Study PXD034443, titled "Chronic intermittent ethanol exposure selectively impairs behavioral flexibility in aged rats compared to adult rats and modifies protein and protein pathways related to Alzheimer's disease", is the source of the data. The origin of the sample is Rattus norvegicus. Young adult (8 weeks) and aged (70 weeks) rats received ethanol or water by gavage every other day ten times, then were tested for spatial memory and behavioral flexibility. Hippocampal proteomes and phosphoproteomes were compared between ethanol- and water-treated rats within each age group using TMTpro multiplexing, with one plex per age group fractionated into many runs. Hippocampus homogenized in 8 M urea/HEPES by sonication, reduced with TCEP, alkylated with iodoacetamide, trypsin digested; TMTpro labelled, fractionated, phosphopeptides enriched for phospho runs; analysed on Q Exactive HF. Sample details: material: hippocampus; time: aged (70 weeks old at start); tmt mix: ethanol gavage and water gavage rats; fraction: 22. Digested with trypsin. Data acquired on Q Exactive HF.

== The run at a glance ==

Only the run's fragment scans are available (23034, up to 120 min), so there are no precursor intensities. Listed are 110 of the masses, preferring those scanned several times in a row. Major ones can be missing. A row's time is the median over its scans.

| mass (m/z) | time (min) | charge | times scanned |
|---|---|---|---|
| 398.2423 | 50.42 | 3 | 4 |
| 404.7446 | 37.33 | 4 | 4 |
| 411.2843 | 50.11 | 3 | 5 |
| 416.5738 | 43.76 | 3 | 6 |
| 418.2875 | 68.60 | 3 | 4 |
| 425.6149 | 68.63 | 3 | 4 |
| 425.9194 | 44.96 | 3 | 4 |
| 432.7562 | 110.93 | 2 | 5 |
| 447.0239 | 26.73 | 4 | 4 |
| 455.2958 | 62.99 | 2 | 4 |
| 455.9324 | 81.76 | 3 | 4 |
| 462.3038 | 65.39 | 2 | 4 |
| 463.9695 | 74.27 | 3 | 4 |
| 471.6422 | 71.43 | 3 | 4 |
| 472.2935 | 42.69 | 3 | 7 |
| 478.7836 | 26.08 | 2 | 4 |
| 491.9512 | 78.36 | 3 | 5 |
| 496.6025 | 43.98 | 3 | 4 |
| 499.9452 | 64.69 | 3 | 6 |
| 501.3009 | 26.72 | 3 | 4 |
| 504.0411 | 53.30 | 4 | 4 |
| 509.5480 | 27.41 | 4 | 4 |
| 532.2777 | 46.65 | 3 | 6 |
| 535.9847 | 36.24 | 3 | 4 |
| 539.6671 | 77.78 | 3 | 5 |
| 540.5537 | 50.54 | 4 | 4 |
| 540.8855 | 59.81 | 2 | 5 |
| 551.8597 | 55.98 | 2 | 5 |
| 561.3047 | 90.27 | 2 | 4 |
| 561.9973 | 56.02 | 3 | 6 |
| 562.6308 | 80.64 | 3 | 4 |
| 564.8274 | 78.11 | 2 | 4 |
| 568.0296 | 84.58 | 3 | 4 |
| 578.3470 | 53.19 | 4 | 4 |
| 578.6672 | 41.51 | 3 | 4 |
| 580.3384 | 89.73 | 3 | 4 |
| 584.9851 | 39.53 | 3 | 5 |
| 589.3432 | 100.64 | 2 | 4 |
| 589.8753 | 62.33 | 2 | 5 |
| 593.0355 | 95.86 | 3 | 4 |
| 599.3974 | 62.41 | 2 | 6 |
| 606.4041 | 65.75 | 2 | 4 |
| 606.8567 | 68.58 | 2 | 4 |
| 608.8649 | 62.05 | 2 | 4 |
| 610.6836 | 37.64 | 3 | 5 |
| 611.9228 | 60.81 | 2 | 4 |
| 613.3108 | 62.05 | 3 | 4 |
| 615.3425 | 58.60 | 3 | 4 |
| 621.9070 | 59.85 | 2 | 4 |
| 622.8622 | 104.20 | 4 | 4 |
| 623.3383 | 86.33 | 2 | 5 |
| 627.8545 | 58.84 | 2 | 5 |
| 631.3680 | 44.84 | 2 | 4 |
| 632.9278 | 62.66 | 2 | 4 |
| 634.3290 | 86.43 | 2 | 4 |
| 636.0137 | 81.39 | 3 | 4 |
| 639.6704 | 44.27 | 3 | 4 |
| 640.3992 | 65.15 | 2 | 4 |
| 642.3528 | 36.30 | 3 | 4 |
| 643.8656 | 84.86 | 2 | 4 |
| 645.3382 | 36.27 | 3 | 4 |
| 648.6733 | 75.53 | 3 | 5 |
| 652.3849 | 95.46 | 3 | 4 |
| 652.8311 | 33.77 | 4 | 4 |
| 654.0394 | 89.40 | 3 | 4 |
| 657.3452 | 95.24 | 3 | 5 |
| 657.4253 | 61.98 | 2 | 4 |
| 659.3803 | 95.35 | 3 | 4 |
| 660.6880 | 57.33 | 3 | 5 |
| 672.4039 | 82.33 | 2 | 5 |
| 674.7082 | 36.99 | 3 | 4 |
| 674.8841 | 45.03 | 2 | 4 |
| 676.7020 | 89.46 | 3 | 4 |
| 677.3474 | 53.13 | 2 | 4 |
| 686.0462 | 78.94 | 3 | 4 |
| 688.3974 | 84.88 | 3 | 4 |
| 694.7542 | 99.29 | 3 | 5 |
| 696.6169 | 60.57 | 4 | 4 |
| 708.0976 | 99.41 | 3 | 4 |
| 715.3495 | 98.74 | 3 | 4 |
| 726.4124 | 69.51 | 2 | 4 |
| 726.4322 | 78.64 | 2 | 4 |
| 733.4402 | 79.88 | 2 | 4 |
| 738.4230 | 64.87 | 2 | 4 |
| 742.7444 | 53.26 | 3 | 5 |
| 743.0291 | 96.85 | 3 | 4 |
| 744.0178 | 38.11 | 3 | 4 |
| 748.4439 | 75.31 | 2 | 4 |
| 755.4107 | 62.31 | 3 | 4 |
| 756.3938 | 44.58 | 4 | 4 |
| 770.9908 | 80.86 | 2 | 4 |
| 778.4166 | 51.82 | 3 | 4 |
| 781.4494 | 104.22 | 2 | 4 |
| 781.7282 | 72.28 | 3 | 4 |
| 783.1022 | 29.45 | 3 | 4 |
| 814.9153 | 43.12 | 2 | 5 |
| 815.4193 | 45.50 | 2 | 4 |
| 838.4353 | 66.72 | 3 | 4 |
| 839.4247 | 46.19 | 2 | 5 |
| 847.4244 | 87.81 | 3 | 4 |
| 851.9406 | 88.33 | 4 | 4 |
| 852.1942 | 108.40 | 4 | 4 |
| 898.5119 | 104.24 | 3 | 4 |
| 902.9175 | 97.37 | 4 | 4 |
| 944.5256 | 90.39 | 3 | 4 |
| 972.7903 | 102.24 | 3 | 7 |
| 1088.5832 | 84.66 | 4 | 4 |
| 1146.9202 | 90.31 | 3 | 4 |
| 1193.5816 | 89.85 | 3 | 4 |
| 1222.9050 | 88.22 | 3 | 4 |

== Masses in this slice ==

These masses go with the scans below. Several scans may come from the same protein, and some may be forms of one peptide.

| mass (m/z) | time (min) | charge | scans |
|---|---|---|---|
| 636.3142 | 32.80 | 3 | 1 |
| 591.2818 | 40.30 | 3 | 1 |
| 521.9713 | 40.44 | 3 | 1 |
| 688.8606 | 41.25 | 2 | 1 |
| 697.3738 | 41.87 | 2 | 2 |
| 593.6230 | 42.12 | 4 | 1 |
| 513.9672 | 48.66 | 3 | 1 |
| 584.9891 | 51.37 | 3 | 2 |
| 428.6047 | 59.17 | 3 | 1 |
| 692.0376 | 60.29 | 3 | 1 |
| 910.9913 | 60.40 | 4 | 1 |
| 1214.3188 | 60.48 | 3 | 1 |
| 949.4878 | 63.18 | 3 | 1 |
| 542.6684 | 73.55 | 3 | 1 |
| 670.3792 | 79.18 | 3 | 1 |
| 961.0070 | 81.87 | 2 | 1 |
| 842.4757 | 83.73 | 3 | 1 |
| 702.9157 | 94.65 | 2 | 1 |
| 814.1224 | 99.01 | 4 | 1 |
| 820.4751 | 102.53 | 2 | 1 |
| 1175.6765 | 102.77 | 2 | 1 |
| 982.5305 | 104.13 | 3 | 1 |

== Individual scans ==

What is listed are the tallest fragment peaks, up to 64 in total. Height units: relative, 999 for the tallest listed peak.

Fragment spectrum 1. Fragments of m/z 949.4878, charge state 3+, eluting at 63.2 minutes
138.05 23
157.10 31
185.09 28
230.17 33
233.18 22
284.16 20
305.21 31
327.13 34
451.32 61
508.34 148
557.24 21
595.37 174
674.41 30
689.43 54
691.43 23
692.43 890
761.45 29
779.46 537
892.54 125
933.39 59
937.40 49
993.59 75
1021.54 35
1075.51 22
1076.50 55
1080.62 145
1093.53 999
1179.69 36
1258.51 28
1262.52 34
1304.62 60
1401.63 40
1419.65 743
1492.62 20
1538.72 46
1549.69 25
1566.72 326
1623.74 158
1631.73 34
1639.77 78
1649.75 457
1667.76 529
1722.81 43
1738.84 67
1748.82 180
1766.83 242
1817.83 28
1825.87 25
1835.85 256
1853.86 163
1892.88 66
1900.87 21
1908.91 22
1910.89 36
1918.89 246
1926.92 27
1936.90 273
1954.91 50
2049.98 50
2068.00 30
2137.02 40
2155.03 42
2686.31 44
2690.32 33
Likeliest peptide: (tmtpro)-IRDC(cam)EDPNDFTVSTLSPSGK(tmtpro)
Probability correct: 99%
From: Phosphoinositide phospholipase C (Plch2, A0A8I6GE85)
Peak assignments: 1093.53: b6+; 692.43: y4+; 1419.65: b9+; 779.46: y5+; 1667.76: b11+; 1649.75: b11-H2O+; 1566.72: b10+; 1936.90: b14-H2O+; 1835.85: b13-H2O+; 1766.83: b12+; 1748.82: b12-H2O+; 595.37: y3+; 1853.86: b13+; 508.34: y2+; 1080.62: y8+; 892.54: y6+; 1639.77: a11+; 993.59: y7+; 1738.84: a12+; 451.32: y1+; 1304.62: b8+; 1076.50: b6-NH3+; 689.43: b3+; 1954.91: b14+; 2049.98: b15-H2O+; 1538.72: a10+; 2155.03: b16+; 1401.63: b9-H2O+; 2137.02: b16-H2O+; 1179.69: y9+; 327.13: internal DPN; 157.10: internal SP-CO; 305.21: cleaved tag; 674.41: y4-H2O+; 2068.00: b15+; 761.45: y5-H2O+; 185.09: internal SP; 1926.92: a14+; 1549.69: b10-NH3+; 1825.87: a13+; 1075.51: b6-H2O+

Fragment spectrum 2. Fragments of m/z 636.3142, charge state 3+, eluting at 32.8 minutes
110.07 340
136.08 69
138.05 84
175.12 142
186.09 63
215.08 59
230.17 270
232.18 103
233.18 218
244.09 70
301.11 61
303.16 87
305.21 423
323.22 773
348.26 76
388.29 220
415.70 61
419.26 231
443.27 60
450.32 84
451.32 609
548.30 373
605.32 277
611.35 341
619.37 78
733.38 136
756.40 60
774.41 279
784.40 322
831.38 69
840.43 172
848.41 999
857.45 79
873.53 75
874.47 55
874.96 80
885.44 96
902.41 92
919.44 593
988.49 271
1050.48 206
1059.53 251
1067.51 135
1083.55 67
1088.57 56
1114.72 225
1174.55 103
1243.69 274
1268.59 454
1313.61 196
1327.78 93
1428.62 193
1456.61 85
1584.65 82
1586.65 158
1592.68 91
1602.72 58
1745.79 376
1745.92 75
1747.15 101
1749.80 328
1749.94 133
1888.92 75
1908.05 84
Likeliest peptide: no reliable match

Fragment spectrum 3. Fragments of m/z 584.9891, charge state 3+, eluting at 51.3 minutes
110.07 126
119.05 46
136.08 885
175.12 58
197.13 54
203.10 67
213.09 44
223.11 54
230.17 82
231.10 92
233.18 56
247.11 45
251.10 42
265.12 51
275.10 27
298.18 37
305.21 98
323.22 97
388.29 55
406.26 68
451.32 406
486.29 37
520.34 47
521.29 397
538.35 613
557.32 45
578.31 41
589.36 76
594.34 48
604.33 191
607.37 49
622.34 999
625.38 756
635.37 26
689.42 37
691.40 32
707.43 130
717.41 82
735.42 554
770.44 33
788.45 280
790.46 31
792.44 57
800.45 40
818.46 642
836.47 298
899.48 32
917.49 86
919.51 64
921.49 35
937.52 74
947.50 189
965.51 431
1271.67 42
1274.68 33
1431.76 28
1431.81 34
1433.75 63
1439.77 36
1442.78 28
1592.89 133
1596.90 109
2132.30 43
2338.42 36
Likeliest peptide: (tmtpro)-TDTLTEYSSK(tmtpro)
Probability correct: 99%
From: Adhesion G protein-coupled receptor L3 (Adgrl3, Q9Z173)
Peak assignments: 622.34: b3+; 136.08: imm. Y; 625.38: y3+; 818.46: b5-H2O+; 538.35: y2+; 735.42: b4+; 965.51: b6+; 451.32: y1+; 521.29: b2+; 836.47: b5+; 788.45: y4+; 604.33: b3-H2O+; 947.50: b6-H2O+; 707.43: a4+; 305.21: cleaved tag; 231.10: internal TE; 917.49: y5+; 717.41: b4-H2O+; 937.52: a6+; 406.26: b1+; 203.10: internal TE-CO; 223.11: internal YS-CO; 607.37: y3-H2O+; 594.34: a3+; 520.34: y2-H2O+; 213.09: internal TE-H2O; 251.10: internal YS; 770.44: y4-H2O+; 899.48: y5-H2O+

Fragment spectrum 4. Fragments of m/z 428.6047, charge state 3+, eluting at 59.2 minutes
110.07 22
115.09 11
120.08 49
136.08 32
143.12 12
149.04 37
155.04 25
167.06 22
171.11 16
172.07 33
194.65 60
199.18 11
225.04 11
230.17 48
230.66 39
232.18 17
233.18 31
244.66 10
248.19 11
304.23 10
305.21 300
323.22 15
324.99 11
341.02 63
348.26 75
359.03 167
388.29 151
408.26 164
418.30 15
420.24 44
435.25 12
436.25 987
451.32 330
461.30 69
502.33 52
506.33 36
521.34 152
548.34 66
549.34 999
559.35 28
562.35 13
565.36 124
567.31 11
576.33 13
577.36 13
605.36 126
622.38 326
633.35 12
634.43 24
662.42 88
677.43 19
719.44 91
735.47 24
Likeliest peptide: (tmtpro)-LFGPGGK(tmtpro)
Probability correct: 95%
From: DnaJ homolog subfamily C member 7 (Dnajc7, A0A0G2K435)
Peak assignments: 451.32: y1+; 622.38: b3+; 305.21: cleaved tag; 565.36: b2+; 719.44: b4+; 662.42: y4+; 548.34: y3-NH3+; 120.08: imm. F; 418.30: b1+

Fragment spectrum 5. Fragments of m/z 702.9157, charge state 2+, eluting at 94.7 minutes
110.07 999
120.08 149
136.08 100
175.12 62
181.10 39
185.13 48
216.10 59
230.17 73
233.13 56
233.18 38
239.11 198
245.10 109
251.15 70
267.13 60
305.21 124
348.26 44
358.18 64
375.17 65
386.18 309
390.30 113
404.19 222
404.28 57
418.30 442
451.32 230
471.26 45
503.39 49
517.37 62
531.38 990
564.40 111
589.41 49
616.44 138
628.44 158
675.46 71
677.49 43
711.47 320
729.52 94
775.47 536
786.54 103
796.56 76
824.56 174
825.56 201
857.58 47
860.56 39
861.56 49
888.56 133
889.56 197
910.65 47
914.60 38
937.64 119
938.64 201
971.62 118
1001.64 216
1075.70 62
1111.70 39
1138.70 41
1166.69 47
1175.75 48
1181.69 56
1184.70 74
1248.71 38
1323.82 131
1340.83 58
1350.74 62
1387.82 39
Likeliest peptide: (tmtpro)-LLPM(ox)LIHTF
Probability correct: 98%
From: Metaxin-1 (Mtx1, A0A0G2JU49)
Peak assignments: 110.07: imm. H; 531.38: b2+; 775.47: b4+; 418.30: b1+; 711.47: b4-CH4SO+; 386.18: y3-H2O+; 404.19: y3+; 1001.64: b6+; 239.11: internal HT; 824.56: b5-CH4SO+; 628.44: b3+; 120.08: imm. F; 888.56: b5+; 305.21: cleaved tag; 937.64: b6-CH4SO+; 390.30: a1+; 245.10: internal PM(ox); 251.15: internal IH; 358.18: internal LPM(ox); 267.13: y2+; 503.39: a2+; 1175.75: b8-CH4SO+; 471.26: internal LPM(ox)L; 1138.70: b7+; 860.56: a5+

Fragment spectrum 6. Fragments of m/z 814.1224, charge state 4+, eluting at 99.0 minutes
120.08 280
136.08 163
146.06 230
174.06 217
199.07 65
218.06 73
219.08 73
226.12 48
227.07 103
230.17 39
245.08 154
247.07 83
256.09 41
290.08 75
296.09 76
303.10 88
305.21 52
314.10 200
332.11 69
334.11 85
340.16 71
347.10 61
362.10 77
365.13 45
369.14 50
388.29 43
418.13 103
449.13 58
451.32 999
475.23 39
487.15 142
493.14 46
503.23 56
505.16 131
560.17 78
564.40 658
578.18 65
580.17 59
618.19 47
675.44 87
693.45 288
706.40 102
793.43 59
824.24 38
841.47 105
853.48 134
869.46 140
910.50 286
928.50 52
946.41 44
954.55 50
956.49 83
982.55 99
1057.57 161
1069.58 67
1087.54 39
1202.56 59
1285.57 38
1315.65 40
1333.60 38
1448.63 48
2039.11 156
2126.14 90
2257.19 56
Likeliest peptide: (ac)-MEDSMDMDMSPLRPQNYLFGC(cam)ELK(tmtpro)
Probability correct: 99%
From: Nucleophosmin (Npm1, P13084)
Peak assignments: 451.32: y1+; 564.40: y2+; 693.45: y3+; 910.50: y5+; 120.08: imm. F; 146.06: a1+; 174.06: b1+; 314.10: internal EDS-H2O; 136.08: imm. Y; 1057.57: y6+; 2039.11: y14+; 245.08: internal ED; 487.15: b4-H2O+; 853.48: y4+; 505.16: b4+; 227.07: internal ED-H2O; 418.13: b3+; 706.40: internal PLRPQN; 2126.14: y15+; 303.10: b2+; 675.44: y3-H2O+; 334.11: internal DSM; 247.07: internal MD; 362.10: internal DMD; 290.08: internal C(cam)E; 218.06: internal GC(cam); 219.08: internal SM; 340.16: internal PQN; 332.11: internal EDS; 347.10: internal GC(cam)E; 449.13: internal DSMD; 503.23: internal PQNY; 2257.19: y16+; 305.21: cleaved tag; 226.12: internal PQ; 618.19: b5-H2O+; 493.14: internal MDMD; 365.13: internal FGC(cam)

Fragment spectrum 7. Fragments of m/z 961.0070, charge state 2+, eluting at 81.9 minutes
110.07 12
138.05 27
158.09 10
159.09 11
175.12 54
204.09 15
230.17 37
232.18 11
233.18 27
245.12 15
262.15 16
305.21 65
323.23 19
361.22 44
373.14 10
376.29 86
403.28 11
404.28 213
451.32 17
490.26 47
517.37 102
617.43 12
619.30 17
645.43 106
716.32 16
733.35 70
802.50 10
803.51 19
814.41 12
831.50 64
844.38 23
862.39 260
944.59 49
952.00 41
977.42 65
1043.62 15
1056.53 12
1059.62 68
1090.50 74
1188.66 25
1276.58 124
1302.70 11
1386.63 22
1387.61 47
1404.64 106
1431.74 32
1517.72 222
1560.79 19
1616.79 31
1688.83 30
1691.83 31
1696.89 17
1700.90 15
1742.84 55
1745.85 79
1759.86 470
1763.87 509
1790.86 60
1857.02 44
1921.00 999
Likeliest peptide: (tmtpro)-VIQWLDENEEVSR
Probability correct: 99%
From: Protein unc-13 homolog A (Unc13a, Q62768)
Peak assignments: 1921.00: prec+; 862.39: y7+; 1517.72: y12+; 404.28: b1+; 1276.58: y10+; 1404.64: y11+; 645.43: b3+; 517.37: b2+; 376.29: a1+; 1090.50: y9+; 733.35: y6+; 1059.62: b6+; 977.42: y8+; 305.21: cleaved tag; 831.50: b4+; 175.12: y1+; 944.59: b5+; 1387.61: y11-NH3+; 490.26: y4+; 361.22: y3+; 952.00: prec-H2O++; 1431.74: b9+; 1188.66: b7+; 844.38: y7-H2O+; 1386.63: y11-H2O+; 1560.79: b10+; 803.51: a4+; 619.30: y5+; 716.32: y6-NH3+; 262.15: y2+; 245.12: y2-NH3+; 617.43: a3+; 159.09: imm. W; 1302.70: b8+; 158.09: y1-NH3+; 373.14: internal ENE

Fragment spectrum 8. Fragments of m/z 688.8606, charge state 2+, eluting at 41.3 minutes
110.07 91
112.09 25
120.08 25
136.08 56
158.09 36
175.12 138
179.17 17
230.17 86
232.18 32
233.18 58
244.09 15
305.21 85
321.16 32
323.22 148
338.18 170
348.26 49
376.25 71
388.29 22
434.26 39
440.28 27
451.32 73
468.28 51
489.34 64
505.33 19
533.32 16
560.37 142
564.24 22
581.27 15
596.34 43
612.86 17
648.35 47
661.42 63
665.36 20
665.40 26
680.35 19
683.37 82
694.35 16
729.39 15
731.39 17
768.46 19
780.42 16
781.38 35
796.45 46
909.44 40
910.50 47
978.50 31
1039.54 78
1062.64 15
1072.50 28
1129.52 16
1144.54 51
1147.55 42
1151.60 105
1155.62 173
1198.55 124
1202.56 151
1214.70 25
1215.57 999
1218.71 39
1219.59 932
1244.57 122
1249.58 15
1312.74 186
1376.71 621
Likeliest peptide: (tmtpro)-YQSLNEYR
Probability correct: 99%
From: Prostaglandin G/H synthase 2 (Ptgs2, P35355)
Peak assignments: 1376.71: prec+; 338.18: y2+; 175.12: y1+; 305.21: cleaved tag; 683.37: b3+; 1039.54: b6+; 136.08: imm. Y; 468.28: b1+; 910.50: b5+; 796.45: b4+; 596.34: b2+; 909.44: y7+; 158.09: y1-NH3+; 781.38: y6+; 321.16: y2-NH3+; 440.28: a1+; 112.09: imm. R-NH3; 564.24: y4-NH3+; 665.36: b3-H2O+; 680.35: prec-NH3++; 768.46: a4+; 694.35: y5+; 581.27: y4+

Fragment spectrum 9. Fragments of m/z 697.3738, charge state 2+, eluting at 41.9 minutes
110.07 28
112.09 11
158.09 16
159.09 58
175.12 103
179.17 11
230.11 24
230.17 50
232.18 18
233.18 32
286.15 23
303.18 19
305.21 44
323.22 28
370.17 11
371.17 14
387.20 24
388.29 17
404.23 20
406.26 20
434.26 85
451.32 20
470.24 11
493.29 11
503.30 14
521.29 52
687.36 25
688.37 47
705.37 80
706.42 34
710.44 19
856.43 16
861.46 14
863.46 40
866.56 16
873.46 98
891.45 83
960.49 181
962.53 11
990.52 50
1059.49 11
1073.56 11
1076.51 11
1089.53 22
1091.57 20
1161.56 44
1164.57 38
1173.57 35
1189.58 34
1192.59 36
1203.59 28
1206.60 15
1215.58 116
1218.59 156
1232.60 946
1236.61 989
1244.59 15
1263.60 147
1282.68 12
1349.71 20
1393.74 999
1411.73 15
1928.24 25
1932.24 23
Likeliest peptide: (tmtpro)-ESPSWVTQR
Probability correct: 99%
From: Voltage-dependent P/Q-type calcium channel subunit alpha-1A (Cacna1a, P54282)
Peak assignments: 1393.74: prec+; 960.49: y8+; 175.12: y1+; 873.46: y7+; 434.26: b1+; 891.45: b5+; 705.37: b4+; 159.09: imm. W; 521.29: b2+; 990.52: b6+; 688.37: prec-H2O++; 305.21: cleaved tag; 863.46: a5+; 687.36: b4-H2O+; 387.20: y3-NH3+; 286.15: y2-NH3+; 404.23: y3+; 406.26: a1+; 1091.57: b7+; 303.18: y2+; 158.09: y1-NH3+; 856.43: y7-NH3+; 503.30: y4+; 371.17: internal PSW; 112.09: imm. R-NH3; 470.24: internal PSWV; 962.53: a6+; 493.29: a2+; 1073.56: b7-H2O+

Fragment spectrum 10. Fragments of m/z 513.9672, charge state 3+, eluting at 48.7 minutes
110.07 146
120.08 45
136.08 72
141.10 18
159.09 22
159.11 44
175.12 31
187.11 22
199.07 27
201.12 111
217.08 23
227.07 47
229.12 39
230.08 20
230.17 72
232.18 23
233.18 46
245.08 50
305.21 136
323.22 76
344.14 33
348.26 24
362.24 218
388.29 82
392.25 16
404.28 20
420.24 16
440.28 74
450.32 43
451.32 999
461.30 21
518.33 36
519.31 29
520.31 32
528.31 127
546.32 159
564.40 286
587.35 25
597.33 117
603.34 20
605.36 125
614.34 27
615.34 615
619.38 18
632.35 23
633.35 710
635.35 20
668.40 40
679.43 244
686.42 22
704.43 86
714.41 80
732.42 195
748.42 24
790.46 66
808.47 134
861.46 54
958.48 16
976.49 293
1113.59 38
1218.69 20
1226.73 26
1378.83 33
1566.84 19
Likeliest peptide: (tmtpro)-GPSSVEDIK(tmtpro)
Probability correct: 99%
From: Nucleophosmin (Npm1, P13084)
Peak assignments: 451.32: y1+; 633.35: b4+; 615.34: b4-H2O+; 976.49: b7+; 564.40: y2+; 679.43: y3+; 362.24: b1+; 732.42: b5+; 546.32: b3+; 305.21: cleaved tag; 808.47: y4+; 528.31: b3-H2O+; 605.36: a4+; 201.12: internal VE-CO; 704.43: a5+; 714.41: b5-H2O+; 790.46: y4-H2O+; 861.46: b6+; 245.08: internal ED; 227.07: internal ED-H2O; 159.11: internal SV-CO; 229.12: internal VE; 518.33: a3+; 344.14: internal VED; 217.08: internal ED-CO; 187.11: internal SV; 958.48: b7-H2O+

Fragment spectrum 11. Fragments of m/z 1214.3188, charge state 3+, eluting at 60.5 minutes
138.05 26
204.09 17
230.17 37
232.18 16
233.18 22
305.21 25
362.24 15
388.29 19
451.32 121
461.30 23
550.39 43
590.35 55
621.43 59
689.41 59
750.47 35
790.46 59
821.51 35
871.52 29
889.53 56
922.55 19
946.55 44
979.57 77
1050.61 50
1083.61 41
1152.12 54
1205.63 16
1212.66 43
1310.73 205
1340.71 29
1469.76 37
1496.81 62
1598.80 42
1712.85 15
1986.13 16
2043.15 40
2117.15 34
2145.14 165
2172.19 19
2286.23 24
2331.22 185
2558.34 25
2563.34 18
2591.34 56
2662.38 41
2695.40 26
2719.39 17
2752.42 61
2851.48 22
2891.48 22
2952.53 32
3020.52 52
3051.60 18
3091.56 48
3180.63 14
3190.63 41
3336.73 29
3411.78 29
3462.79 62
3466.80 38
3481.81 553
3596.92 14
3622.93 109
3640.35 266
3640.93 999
Likeliest peptide: (tmtpro)-GVEVTVGHEQEEGGK(tmtpro)WPYAGTAEAVK(tmtpro)
Probability correct: 99%
From: ES1 protein homolog, mitochondrial (P56571)
Peak assignments: 3640.93: prec+; 1310.73: y10+; 2331.22: b16+; 2145.14: b15+; 451.32: y1+; 979.57: y7+; 1496.81: y11+; 2752.42: y20+; 621.43: y3+; 790.46: b5+; 689.41: b4+; 2591.34: b18+; 889.53: b6+; 590.35: b3+; 3020.52: b23+; 1050.61: y8+; 3091.56: b24+; 946.55: b7+; 550.39: y2+; 1212.66: b9+; 1598.80: b12+; 3190.63: b25+; 1083.61: b8+; 2662.38: b19+; 2043.15: y14+; 1469.76: b11+; 821.51: y5+; 750.47: y4+; 2117.15: a15+; 2952.53: y22+; 871.52: b6-H2O+; 1340.71: b10+; 2695.40: y19+; 305.21: cleaved tag; 2558.34: y18+; 461.30: b2+; 2851.48: y21+; 2891.48: b22+; 2172.19: y15+; 922.55: y6+; 3051.60: y23+; 2563.34: a18+; 2719.39: b20+; 1986.13: y13+; 1205.63: b17-H2O++; 362.24: b1+; 1712.85: b14+; 3180.63: y24+

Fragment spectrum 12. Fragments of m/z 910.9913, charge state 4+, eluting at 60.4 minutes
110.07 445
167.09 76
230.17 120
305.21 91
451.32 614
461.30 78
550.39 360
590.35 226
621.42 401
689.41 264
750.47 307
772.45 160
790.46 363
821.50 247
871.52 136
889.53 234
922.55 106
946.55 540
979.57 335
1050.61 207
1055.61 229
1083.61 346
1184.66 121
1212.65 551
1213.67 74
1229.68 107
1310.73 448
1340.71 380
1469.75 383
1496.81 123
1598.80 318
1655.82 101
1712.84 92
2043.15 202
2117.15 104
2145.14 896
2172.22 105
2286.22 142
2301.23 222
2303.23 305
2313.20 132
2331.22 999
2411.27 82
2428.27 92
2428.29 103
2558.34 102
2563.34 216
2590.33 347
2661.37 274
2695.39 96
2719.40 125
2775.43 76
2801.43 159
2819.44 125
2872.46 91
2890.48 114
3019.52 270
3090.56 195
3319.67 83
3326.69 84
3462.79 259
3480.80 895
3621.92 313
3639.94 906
The same neutral mass as scan 11, in a different charge state and at about the same time. The peaks in common include that scan's y6+, y7+, y8+, y10+, y11+, y14+, y18+ and y19+.
Likeliest peptide: (tmtpro)-GVEVTVGHEQEEGGK(tmtpro)WPYAGTAEAVK(tmtpro)
Probability correct: 99%
From: ES1 protein homolog, mitochondrial (P56571)
Peak assignments: 2331.22: b16+; 2145.14: b15+; 451.32: y1+; 1212.65: b9+; 946.55: b7+; 1310.73: y10+; 110.07: imm. H; 621.42: y3+; 1469.75: b11+; 1340.71: b10+; 790.46: b5+; 550.39: y2+; 1083.61: b8+; 979.57: y7+; 1598.80: b12+; 750.47: y4+; 2303.23: a16+; 689.41: b4+; 821.50: y5+; 889.53: b6+; 1055.61: a8+; 590.35: b3+; 2301.23: y16+; 1050.61: y8+; 2043.15: y14+; 772.45: b5-H2O+; 871.52: b6-H2O+; 2313.20: b16-H2O+; 2719.40: b20+; 1496.81: y11+; 1184.66: a9+; 922.55: y6+; 2117.15: a15+; 2558.34: y18+; 1655.82: b13+; 2695.39: y19+; 1712.84: b14+; 2428.27: b17+; 305.21: cleaved tag; 461.30: b2+; 1213.67: y9+

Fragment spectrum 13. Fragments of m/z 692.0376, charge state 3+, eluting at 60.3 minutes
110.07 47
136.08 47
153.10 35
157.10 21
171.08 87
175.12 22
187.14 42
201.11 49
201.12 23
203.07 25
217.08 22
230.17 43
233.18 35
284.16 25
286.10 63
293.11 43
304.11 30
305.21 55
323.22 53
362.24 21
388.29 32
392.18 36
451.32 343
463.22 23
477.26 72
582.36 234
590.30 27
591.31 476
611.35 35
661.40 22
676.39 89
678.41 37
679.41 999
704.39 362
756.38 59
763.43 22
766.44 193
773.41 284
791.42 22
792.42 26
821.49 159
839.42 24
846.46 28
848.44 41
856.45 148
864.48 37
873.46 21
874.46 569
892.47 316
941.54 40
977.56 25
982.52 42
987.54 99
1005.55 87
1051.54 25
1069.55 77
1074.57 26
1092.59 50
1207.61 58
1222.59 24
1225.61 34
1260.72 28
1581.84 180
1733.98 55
Likeliest peptide: (tmtpro)-GN(deam)NLSTISDTSPMK(tmtpro)
Probability correct: 95%
From: Voltage-dependent P/Q-type calcium channel subunit alpha-1A (Cacna1a, P54282)
Peak assignments: 679.41: y3+; 874.46: b6-H2O+; 591.31: b3+; 704.39: b4+; 451.32: y1+; 892.47: b6+; 773.41: b5-H2O+; 582.36: y2+; 766.44: y4+; 987.54: b7-H2O+; 676.39: a4+; 1005.55: b7+; 1069.55: y7+; 477.26: b2+; 286.10: internal SDT-H2O; 1207.61: b9+; 305.21: cleaved tag; 1092.59: b8+; 982.52: y6+; 864.48: a6+; 304.11: internal SDT; 1074.57: b8-H2O+; 1051.54: y7-H2O+; 203.07: internal SD; 977.56: a7+; 201.12: internal LS; 217.08: internal DT; 791.42: b5+; 763.43: a5+; 661.40: y3-H2O+; 362.24: b1+

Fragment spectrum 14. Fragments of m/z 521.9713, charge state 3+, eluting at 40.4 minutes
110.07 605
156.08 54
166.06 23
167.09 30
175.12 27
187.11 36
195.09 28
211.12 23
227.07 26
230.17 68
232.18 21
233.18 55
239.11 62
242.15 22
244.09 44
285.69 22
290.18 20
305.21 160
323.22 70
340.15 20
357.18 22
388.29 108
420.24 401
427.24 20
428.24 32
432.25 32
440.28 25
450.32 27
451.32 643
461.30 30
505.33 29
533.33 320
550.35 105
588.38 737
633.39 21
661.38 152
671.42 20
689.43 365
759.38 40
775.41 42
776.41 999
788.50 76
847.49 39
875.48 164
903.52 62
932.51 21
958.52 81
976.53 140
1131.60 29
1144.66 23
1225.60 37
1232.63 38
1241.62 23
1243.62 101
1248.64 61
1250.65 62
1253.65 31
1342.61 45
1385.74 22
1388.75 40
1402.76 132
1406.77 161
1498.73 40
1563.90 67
Likeliest peptide: (tmtpro)-DLQDVTHK(tmtpro)
Probability correct: 99%
From: DOP1 leucine zipper like protein A (Dop1a, D4A0Y2)
Peak assignments: 776.41: b4+; 588.38: y2+; 451.32: y1+; 110.07: imm. H; 420.24: b1+; 689.43: y3+; 533.33: b2+; 875.48: b5+; 305.21: cleaved tag; 661.38: b3+; 976.53: b6+; 958.52: b6-H2O+; 788.50: y4+; 1563.90: prec+; 903.52: y5+; 239.11: internal TH; 244.09: internal QD; 759.38: b4-NH3+; 847.49: a5+; 505.33: a2+; 211.12: internal TH-CO; 1144.66: y7+; 242.15: internal LQ; 357.18: internal LQD; 633.39: a3+; 671.42: y3-H2O+

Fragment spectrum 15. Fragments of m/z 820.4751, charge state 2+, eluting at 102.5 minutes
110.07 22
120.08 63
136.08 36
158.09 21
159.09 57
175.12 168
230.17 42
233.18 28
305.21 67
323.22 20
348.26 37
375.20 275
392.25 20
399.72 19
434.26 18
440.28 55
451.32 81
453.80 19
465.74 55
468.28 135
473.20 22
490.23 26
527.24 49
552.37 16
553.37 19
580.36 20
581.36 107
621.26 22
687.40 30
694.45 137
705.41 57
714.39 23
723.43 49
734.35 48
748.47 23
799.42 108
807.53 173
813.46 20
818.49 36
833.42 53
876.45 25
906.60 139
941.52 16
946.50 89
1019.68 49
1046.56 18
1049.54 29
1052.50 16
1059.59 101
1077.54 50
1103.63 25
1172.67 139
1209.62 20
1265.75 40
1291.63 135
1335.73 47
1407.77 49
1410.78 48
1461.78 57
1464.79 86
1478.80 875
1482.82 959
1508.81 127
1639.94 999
Likeliest peptide: (tmtpro)-YLLLVLMDAER
Probability correct: 99%
From: Signal recognition particle subunit SRP68 (Srp68, A0A8I6G2B2)
Peak assignments: 1639.94: prec+; 375.20: y3+; 807.53: b4+; 175.12: y1+; 906.60: b5+; 1172.67: y10+; 694.45: b3+; 468.28: b1+; 581.36: b2+; 1059.59: y9+; 946.50: y8+; 305.21: cleaved tag; 440.28: a1+; 833.42: y7+; 1019.68: b6+; 734.35: y6+; 1265.75: b8+; 136.08: imm. Y; 490.23: y4+; 473.20: y4-NH3+; 621.26: y5+; 158.09: y1-NH3+; 553.37: a2+

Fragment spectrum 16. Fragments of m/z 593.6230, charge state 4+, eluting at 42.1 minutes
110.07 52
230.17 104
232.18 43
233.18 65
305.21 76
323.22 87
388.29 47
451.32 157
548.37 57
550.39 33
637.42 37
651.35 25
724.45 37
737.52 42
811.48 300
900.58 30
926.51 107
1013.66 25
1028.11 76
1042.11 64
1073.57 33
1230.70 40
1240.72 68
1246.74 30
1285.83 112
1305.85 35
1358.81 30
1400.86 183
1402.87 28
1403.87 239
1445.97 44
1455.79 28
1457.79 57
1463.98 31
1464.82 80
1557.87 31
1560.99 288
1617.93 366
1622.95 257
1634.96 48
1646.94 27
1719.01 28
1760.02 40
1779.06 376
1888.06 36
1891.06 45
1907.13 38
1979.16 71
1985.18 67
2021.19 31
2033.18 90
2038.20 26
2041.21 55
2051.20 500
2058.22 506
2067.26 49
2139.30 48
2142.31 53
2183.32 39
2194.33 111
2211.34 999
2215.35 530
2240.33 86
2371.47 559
Likeliest peptide: (tmtpro)-K(tmtpro)YLK(tmtpro)N(deam)SSSVK(tmtpro)
Probability correct: 99%
From: Versican core protein (Fragments) (Vcan, Q9ERB4)
Peak assignments: 2371.47: prec+; 1617.93: y9-NH3+; 811.48: y5+; 1560.99: b5+; 451.32: y1+; 926.51: y6+; 305.21: cleaved tag; 1634.96: y9+; 1445.97: b4+; 737.52: b1+; 724.45: y4+; 637.42: y3+; 550.39: y2+; 1358.81: y7+; 900.58: b2+; 1013.66: b3+

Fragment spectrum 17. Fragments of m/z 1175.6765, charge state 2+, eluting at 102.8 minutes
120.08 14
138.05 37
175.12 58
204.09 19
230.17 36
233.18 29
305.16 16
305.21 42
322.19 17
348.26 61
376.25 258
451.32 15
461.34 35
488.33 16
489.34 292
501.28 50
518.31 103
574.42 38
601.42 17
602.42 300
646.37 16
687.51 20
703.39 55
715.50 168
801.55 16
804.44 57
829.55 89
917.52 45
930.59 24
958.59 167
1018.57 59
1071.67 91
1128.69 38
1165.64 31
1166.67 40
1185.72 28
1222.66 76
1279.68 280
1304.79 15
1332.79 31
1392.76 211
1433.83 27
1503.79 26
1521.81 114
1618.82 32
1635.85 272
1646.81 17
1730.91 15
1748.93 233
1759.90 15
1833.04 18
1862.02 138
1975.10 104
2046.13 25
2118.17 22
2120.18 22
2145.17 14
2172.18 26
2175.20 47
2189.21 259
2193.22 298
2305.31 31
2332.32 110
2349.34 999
Likeliest peptide: (tmtpro)-ALLLNELGGFTLTGQPVFR
Probability correct: 99%
From: a variant or close relative of Sodium/calcium exchanger 1 (Slc8a1, A0A8I5ZXH4)
Peak assignments: 602.42: b3+; 489.34: b2+; 1279.68: y12+; 1635.85: y15+; 376.25: b1+; 1748.93: y16+; 1392.76: y13+; 715.50: b4+; 958.59: b6+; 1862.02: y17+; 1521.81: y14+; 1975.10: y18+; 518.31: y4+; 1071.67: b7+; 829.55: b5+; 1222.66: y11+; 348.26: a1+; 1018.57: y9+; 175.12: y1+; 804.44: y7+; 703.39: y6+; 501.28: y4-NH3+; 917.52: y8+; 305.21: cleaved tag; 1166.67: prec-H2O++; 1128.69: b8+; 574.42: a3+; 461.34: a2+; 1618.82: y15-NH3+; 1165.64: y10+; 1332.79: b10+; 1185.72: b9+; 1433.83: b11+; 1503.79: y14-H2O+; 930.59: a6+; 687.51: a4+; 1833.04: b15+; 322.19: y2+; 305.16: y2-NH3+; 646.37: y5+; 801.55: a5+; 1730.91: y16-H2O+; 1304.79: a10+; 120.08: imm. F

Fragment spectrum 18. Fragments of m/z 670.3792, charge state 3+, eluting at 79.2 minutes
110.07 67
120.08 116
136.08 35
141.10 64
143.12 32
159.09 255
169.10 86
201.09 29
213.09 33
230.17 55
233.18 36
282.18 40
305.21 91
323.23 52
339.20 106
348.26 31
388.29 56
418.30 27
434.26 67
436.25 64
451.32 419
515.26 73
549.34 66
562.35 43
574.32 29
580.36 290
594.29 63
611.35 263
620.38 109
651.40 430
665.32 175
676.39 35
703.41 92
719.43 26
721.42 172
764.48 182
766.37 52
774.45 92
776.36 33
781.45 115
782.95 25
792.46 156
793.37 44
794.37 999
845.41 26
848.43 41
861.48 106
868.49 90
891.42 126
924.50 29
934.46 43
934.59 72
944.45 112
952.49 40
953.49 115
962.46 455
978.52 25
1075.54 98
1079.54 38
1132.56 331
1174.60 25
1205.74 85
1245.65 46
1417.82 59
Likeliest peptide: (tmtpro)-EC(cam)AEPALGLLAEK(tmtpro)
Probability correct: 99%
From: Acid-sensing ion channel 2 (Asic2, Q62962)
Peak assignments: 794.37: b4+; 962.46: b6+; 651.40: y3+; 451.32: y1+; 1132.56: b8+; 580.36: y2+; 764.48: y4+; 665.32: b3+; 891.42: b5+; 944.45: b6-H2O+; 339.20: internal PALG; 1075.54: b7+; 305.21: cleaved tag; 169.10: internal PA; 934.59: y6+; 434.26: b1+; 141.10: internal PA-CO; 594.29: b2+; 766.37: a4+; 1245.65: b9+; 562.35: y2-H2O+; 934.46: a6+; 282.18: internal PAL; 776.36: b4-H2O+; 201.09: internal AE

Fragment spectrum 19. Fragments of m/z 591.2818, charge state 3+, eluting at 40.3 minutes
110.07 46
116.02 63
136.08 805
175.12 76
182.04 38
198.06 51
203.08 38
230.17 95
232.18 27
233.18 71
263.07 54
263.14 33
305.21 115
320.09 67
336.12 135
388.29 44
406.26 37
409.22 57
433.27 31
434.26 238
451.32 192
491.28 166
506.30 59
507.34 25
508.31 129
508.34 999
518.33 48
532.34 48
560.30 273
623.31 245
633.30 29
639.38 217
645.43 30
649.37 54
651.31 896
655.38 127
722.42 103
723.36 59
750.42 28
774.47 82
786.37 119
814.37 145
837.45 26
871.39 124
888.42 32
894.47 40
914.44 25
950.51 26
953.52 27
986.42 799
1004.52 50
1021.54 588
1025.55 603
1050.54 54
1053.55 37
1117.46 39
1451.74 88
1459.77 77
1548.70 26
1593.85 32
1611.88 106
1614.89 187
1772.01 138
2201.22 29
Likeliest peptide: (tmtpro)-EGC(cam)YGDMM(ox)GK(tmtpro)
Probability correct: 90%
Next best: (tmtpro)-EGC(cam)YGDM(ox)MGK(tmtpro) [5%]
The fragments leave the site open.
From: Versican core protein (Fragments) (Vcan, Q9ERB4)
Peak assignments, taking the likeliest candidate: 508.34: y2+; 651.31: b3+; 136.08: imm. Y; 986.42: b6+; 623.31: a3+; 434.26: b1+; 451.32: y1+; 491.28: b2+; 814.37: b4+; 336.12: internal YGD; 655.38: y3+; 871.39: b5+; 786.37: a4+; 305.21: cleaved tag; 722.42: y4-CH4SO+; 894.47: y6-CH4SO+; 1117.46: b7+; 406.26: a1+; 633.30: b3-H2O+; 837.45: y5-CH4SO+

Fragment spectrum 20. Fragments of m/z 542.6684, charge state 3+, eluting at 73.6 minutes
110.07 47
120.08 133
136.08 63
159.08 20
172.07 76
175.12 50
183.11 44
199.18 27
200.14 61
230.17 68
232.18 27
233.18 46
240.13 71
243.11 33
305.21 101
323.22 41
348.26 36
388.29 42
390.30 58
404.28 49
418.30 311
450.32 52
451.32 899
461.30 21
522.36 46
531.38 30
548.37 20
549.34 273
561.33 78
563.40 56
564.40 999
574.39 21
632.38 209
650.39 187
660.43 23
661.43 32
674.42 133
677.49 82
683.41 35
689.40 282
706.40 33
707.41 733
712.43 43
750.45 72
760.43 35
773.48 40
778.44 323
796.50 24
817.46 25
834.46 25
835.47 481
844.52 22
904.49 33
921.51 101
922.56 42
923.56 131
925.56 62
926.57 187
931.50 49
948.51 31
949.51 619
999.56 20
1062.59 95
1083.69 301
Likeliest peptide: (tmtpro)-LMTGAGNILK(tmtpro)
Probability correct: 99%
From: Sodium/calcium exchanger 1 (Slc8a1, A0A8I5ZXH4)
Peak assignments: 564.40: y2+; 451.32: y1+; 707.41: b4+; 949.51: b7+; 835.47: b6+; 778.44: b5+; 418.30: b1+; 689.40: b4-H2O+; 549.34: b2+; 632.38: b3-H2O+; 650.39: b3+; 921.51: a7+; 305.21: cleaved tag; 1062.59: b8+; 677.49: y3+; 172.07: internal GN; 750.45: a5+; 390.30: a1+; 931.50: b7-H2O+; 760.43: b5-H2O+; 243.11: internal AGN; 817.46: b6-H2O+; 159.08: internal TG

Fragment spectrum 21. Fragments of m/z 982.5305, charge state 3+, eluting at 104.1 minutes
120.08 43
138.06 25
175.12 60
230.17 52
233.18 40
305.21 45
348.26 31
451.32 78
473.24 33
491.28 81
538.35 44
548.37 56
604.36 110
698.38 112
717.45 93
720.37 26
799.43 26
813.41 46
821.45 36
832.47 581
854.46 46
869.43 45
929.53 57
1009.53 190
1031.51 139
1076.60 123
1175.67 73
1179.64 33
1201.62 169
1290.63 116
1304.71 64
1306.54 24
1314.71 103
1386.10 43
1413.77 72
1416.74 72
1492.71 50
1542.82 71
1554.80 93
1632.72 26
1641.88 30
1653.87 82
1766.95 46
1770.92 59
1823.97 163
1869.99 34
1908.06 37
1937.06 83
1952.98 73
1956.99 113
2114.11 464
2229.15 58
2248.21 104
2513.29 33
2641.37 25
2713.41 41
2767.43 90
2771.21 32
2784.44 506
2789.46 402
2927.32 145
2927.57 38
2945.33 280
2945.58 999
Likeliest peptide: (tmtpro)-GEIIDPFVEVEVIGLPVDC(cam)SK(tmtpro) and a sodium ion in place of a proton (+21.982 Da), position not fixed by the fragments
Probability correct: 90%
From: Phosphoinositide phospholipase C (Plch2, A0A8I6GE85)
Peak assignments: 2945.58: prec+; 832.47: b5+; 2114.11: y16+; 1009.53: y6+; 1823.97: b14+; 1076.60: b7+; 698.38: y3+; 604.36: b3+; 2248.21: b18+; 717.45: b4+; 1554.80: b11+; 1937.06: b15+; 1653.87: b12+; 491.28: b2+; 451.32: y1+; 1175.67: b8+; 1542.82: y11+; 1304.71: b9+; 1770.92: y13+; 2229.15: y17+; 929.53: b6+; 1766.95: b13+; 813.41: y4+; 305.21: cleaved tag; 538.35: y2+; 120.08: imm. F; 1869.99: y14+; 1179.64: y8+; 473.24: internal IDPF; 1641.88: y12+

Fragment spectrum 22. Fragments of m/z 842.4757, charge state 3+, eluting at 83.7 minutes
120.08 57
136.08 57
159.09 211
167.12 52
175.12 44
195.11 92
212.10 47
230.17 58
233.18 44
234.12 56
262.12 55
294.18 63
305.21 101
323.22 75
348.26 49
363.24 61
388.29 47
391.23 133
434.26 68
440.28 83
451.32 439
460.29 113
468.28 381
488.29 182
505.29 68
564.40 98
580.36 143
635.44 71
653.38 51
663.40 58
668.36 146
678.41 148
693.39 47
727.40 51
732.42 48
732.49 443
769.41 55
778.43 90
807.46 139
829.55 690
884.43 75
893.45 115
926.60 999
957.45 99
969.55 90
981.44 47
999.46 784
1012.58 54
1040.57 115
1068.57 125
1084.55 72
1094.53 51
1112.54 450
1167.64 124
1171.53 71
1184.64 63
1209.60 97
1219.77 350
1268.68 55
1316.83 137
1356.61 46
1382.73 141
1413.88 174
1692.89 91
Likeliest peptide: (tmtpro)-EAYTDDLPPPPVPPPAIK(tmtpro)
Probability correct: 99%
From: Roundabout homolog 1 (Robo1, O55005)
Peak assignments: 926.60: y6+; 999.46: b6+; 829.55: y5+; 1112.54: b7+; 732.49: y4+; 451.32: y1+; 1219.77: y9+; 488.29: internal PPPPV; 1413.88: y11+; 668.36: b3+; 1316.83: y10+; 391.23: internal PPPV; 305.21: cleaved tag; 564.40: y2+; 1209.60: b8+; 195.11: internal PP; 884.43: b5+; 1084.55: a7+; 635.44: y3+; 505.29: b2+; 434.26: b1+; 294.18: internal PPV; 136.08: imm. Y; 769.41: b4+; 167.12: internal PP-CO; 1094.53: b7-H2O+; 981.44: b6-H2O+

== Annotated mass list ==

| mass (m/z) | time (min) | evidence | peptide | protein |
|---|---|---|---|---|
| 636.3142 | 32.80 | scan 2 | unassigned | - |
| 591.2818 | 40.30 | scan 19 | (tmtpro)-EGC(cam)YGDMM(ox)GK(tmtpro) (site uncertain) | Vcan |
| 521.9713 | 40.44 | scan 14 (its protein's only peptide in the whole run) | (tmtpro)-DLQDVTHK(tmtpro) | Dop1a (rests on one peptide) |
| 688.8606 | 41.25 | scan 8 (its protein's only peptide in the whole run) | (tmtpro)-YQSLNEYR | Ptgs2 (rests on one peptide) |
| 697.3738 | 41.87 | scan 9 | (tmtpro)-ESPSWVTQR | Cacna1a |
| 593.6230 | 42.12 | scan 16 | (tmtpro)-K(tmtpro)YLK(tmtpro)N(deam)SSSVK(tmtpro) | Vcan |
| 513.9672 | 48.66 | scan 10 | (tmtpro)-GPSSVEDIK(tmtpro) | Npm1 |
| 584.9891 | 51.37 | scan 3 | (tmtpro)-TDTLTEYSSK(tmtpro) | Adgrl3 |
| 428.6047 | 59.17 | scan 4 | (tmtpro)-LFGPGGK(tmtpro) | Dnajc7 |
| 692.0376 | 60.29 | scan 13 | (tmtpro)-GN(deam)NLSTISDTSPMK(tmtpro) | Cacna1a |
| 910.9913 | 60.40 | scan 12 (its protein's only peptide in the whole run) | (tmtpro)-GVEVTVGHEQEEGGK(tmtpro)WPYAGTAEAVK(tmtpro) | ES1 protein homolog, mitochondrial (P56571) (rests on one peptide) |
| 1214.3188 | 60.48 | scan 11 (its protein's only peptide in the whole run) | (tmtpro)-GVEVTVGHEQEEGGK(tmtpro)WPYAGTAEAVK(tmtpro) | ES1 protein homolog, mitochondrial (P56571) (rests on one peptide) |
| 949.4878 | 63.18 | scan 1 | (tmtpro)-IRDC(cam)EDPNDFTVSTLSPSGK(tmtpro) | Plch2 |
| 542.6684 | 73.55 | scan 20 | (tmtpro)-LMTGAGNILK(tmtpro) | Slc8a1 |
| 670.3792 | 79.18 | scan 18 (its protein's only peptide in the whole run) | (tmtpro)-EC(cam)AEPALGLLAEK(tmtpro) | Asic2 (rests on one peptide) |
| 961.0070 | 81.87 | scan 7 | (tmtpro)-VIQWLDENEEVSR | Unc13a |
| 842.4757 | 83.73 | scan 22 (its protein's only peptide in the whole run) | (tmtpro)-EAYTDDLPPPPVPPPAIK(tmtpro) | Robo1 (rests on one peptide) |
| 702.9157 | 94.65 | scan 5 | (tmtpro)-LLPM(ox)LIHTF | Mtx1 |
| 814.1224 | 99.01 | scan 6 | (ac)-MEDSMDMDMSPLRPQNYLFGC(cam)ELK(tmtpro) | Npm1 |
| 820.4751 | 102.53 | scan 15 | (tmtpro)-YLLLVLMDAER | Srp68 |
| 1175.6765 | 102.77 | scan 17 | (tmtpro)-ALLLNELGGFTLTGQPVFR | a variant or close relative of Slc8a1 |
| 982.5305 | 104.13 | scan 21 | (tmtpro)-GEIIDPFVEVEVIGLPVDC(cam)SK(tmtpro), carrying a sodium ion in place of a proton (+21.982 Da) at an undetermined site | Plch2 |

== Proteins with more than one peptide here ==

- Scans 1 and 21: 2 peptides of Phosphoinositide phospholipase C (Plch2, A0A8I6GE85). These scans cover residues 609-628 and 868-888 of its 1243 residues.
- Scans 6 and 10: 2 peptides of Nucleophosmin (Npm1, P13084). These scans cover residues 1-24 and 238-246 of its 292 residues.
- Scans 9 and 13: 2 peptides of Voltage-dependent P/Q-type calcium channel subunit alpha-1A (Cacna1a, P54282). These scans cover residues 1978-1986 and 2061-2074 of its 2212 residues.
- Scans 16 and 19: 2 peptides of Versican core protein (Fragments) (Vcan, Q9ERB4). These scans cover residues 215-224 and 2707-2716 of its 2738 residues.
- Scans 17 and 20: 2 peptides of Sodium/calcium exchanger 1 (Slc8a1, A0A8I5ZXH4) or of its close relatives.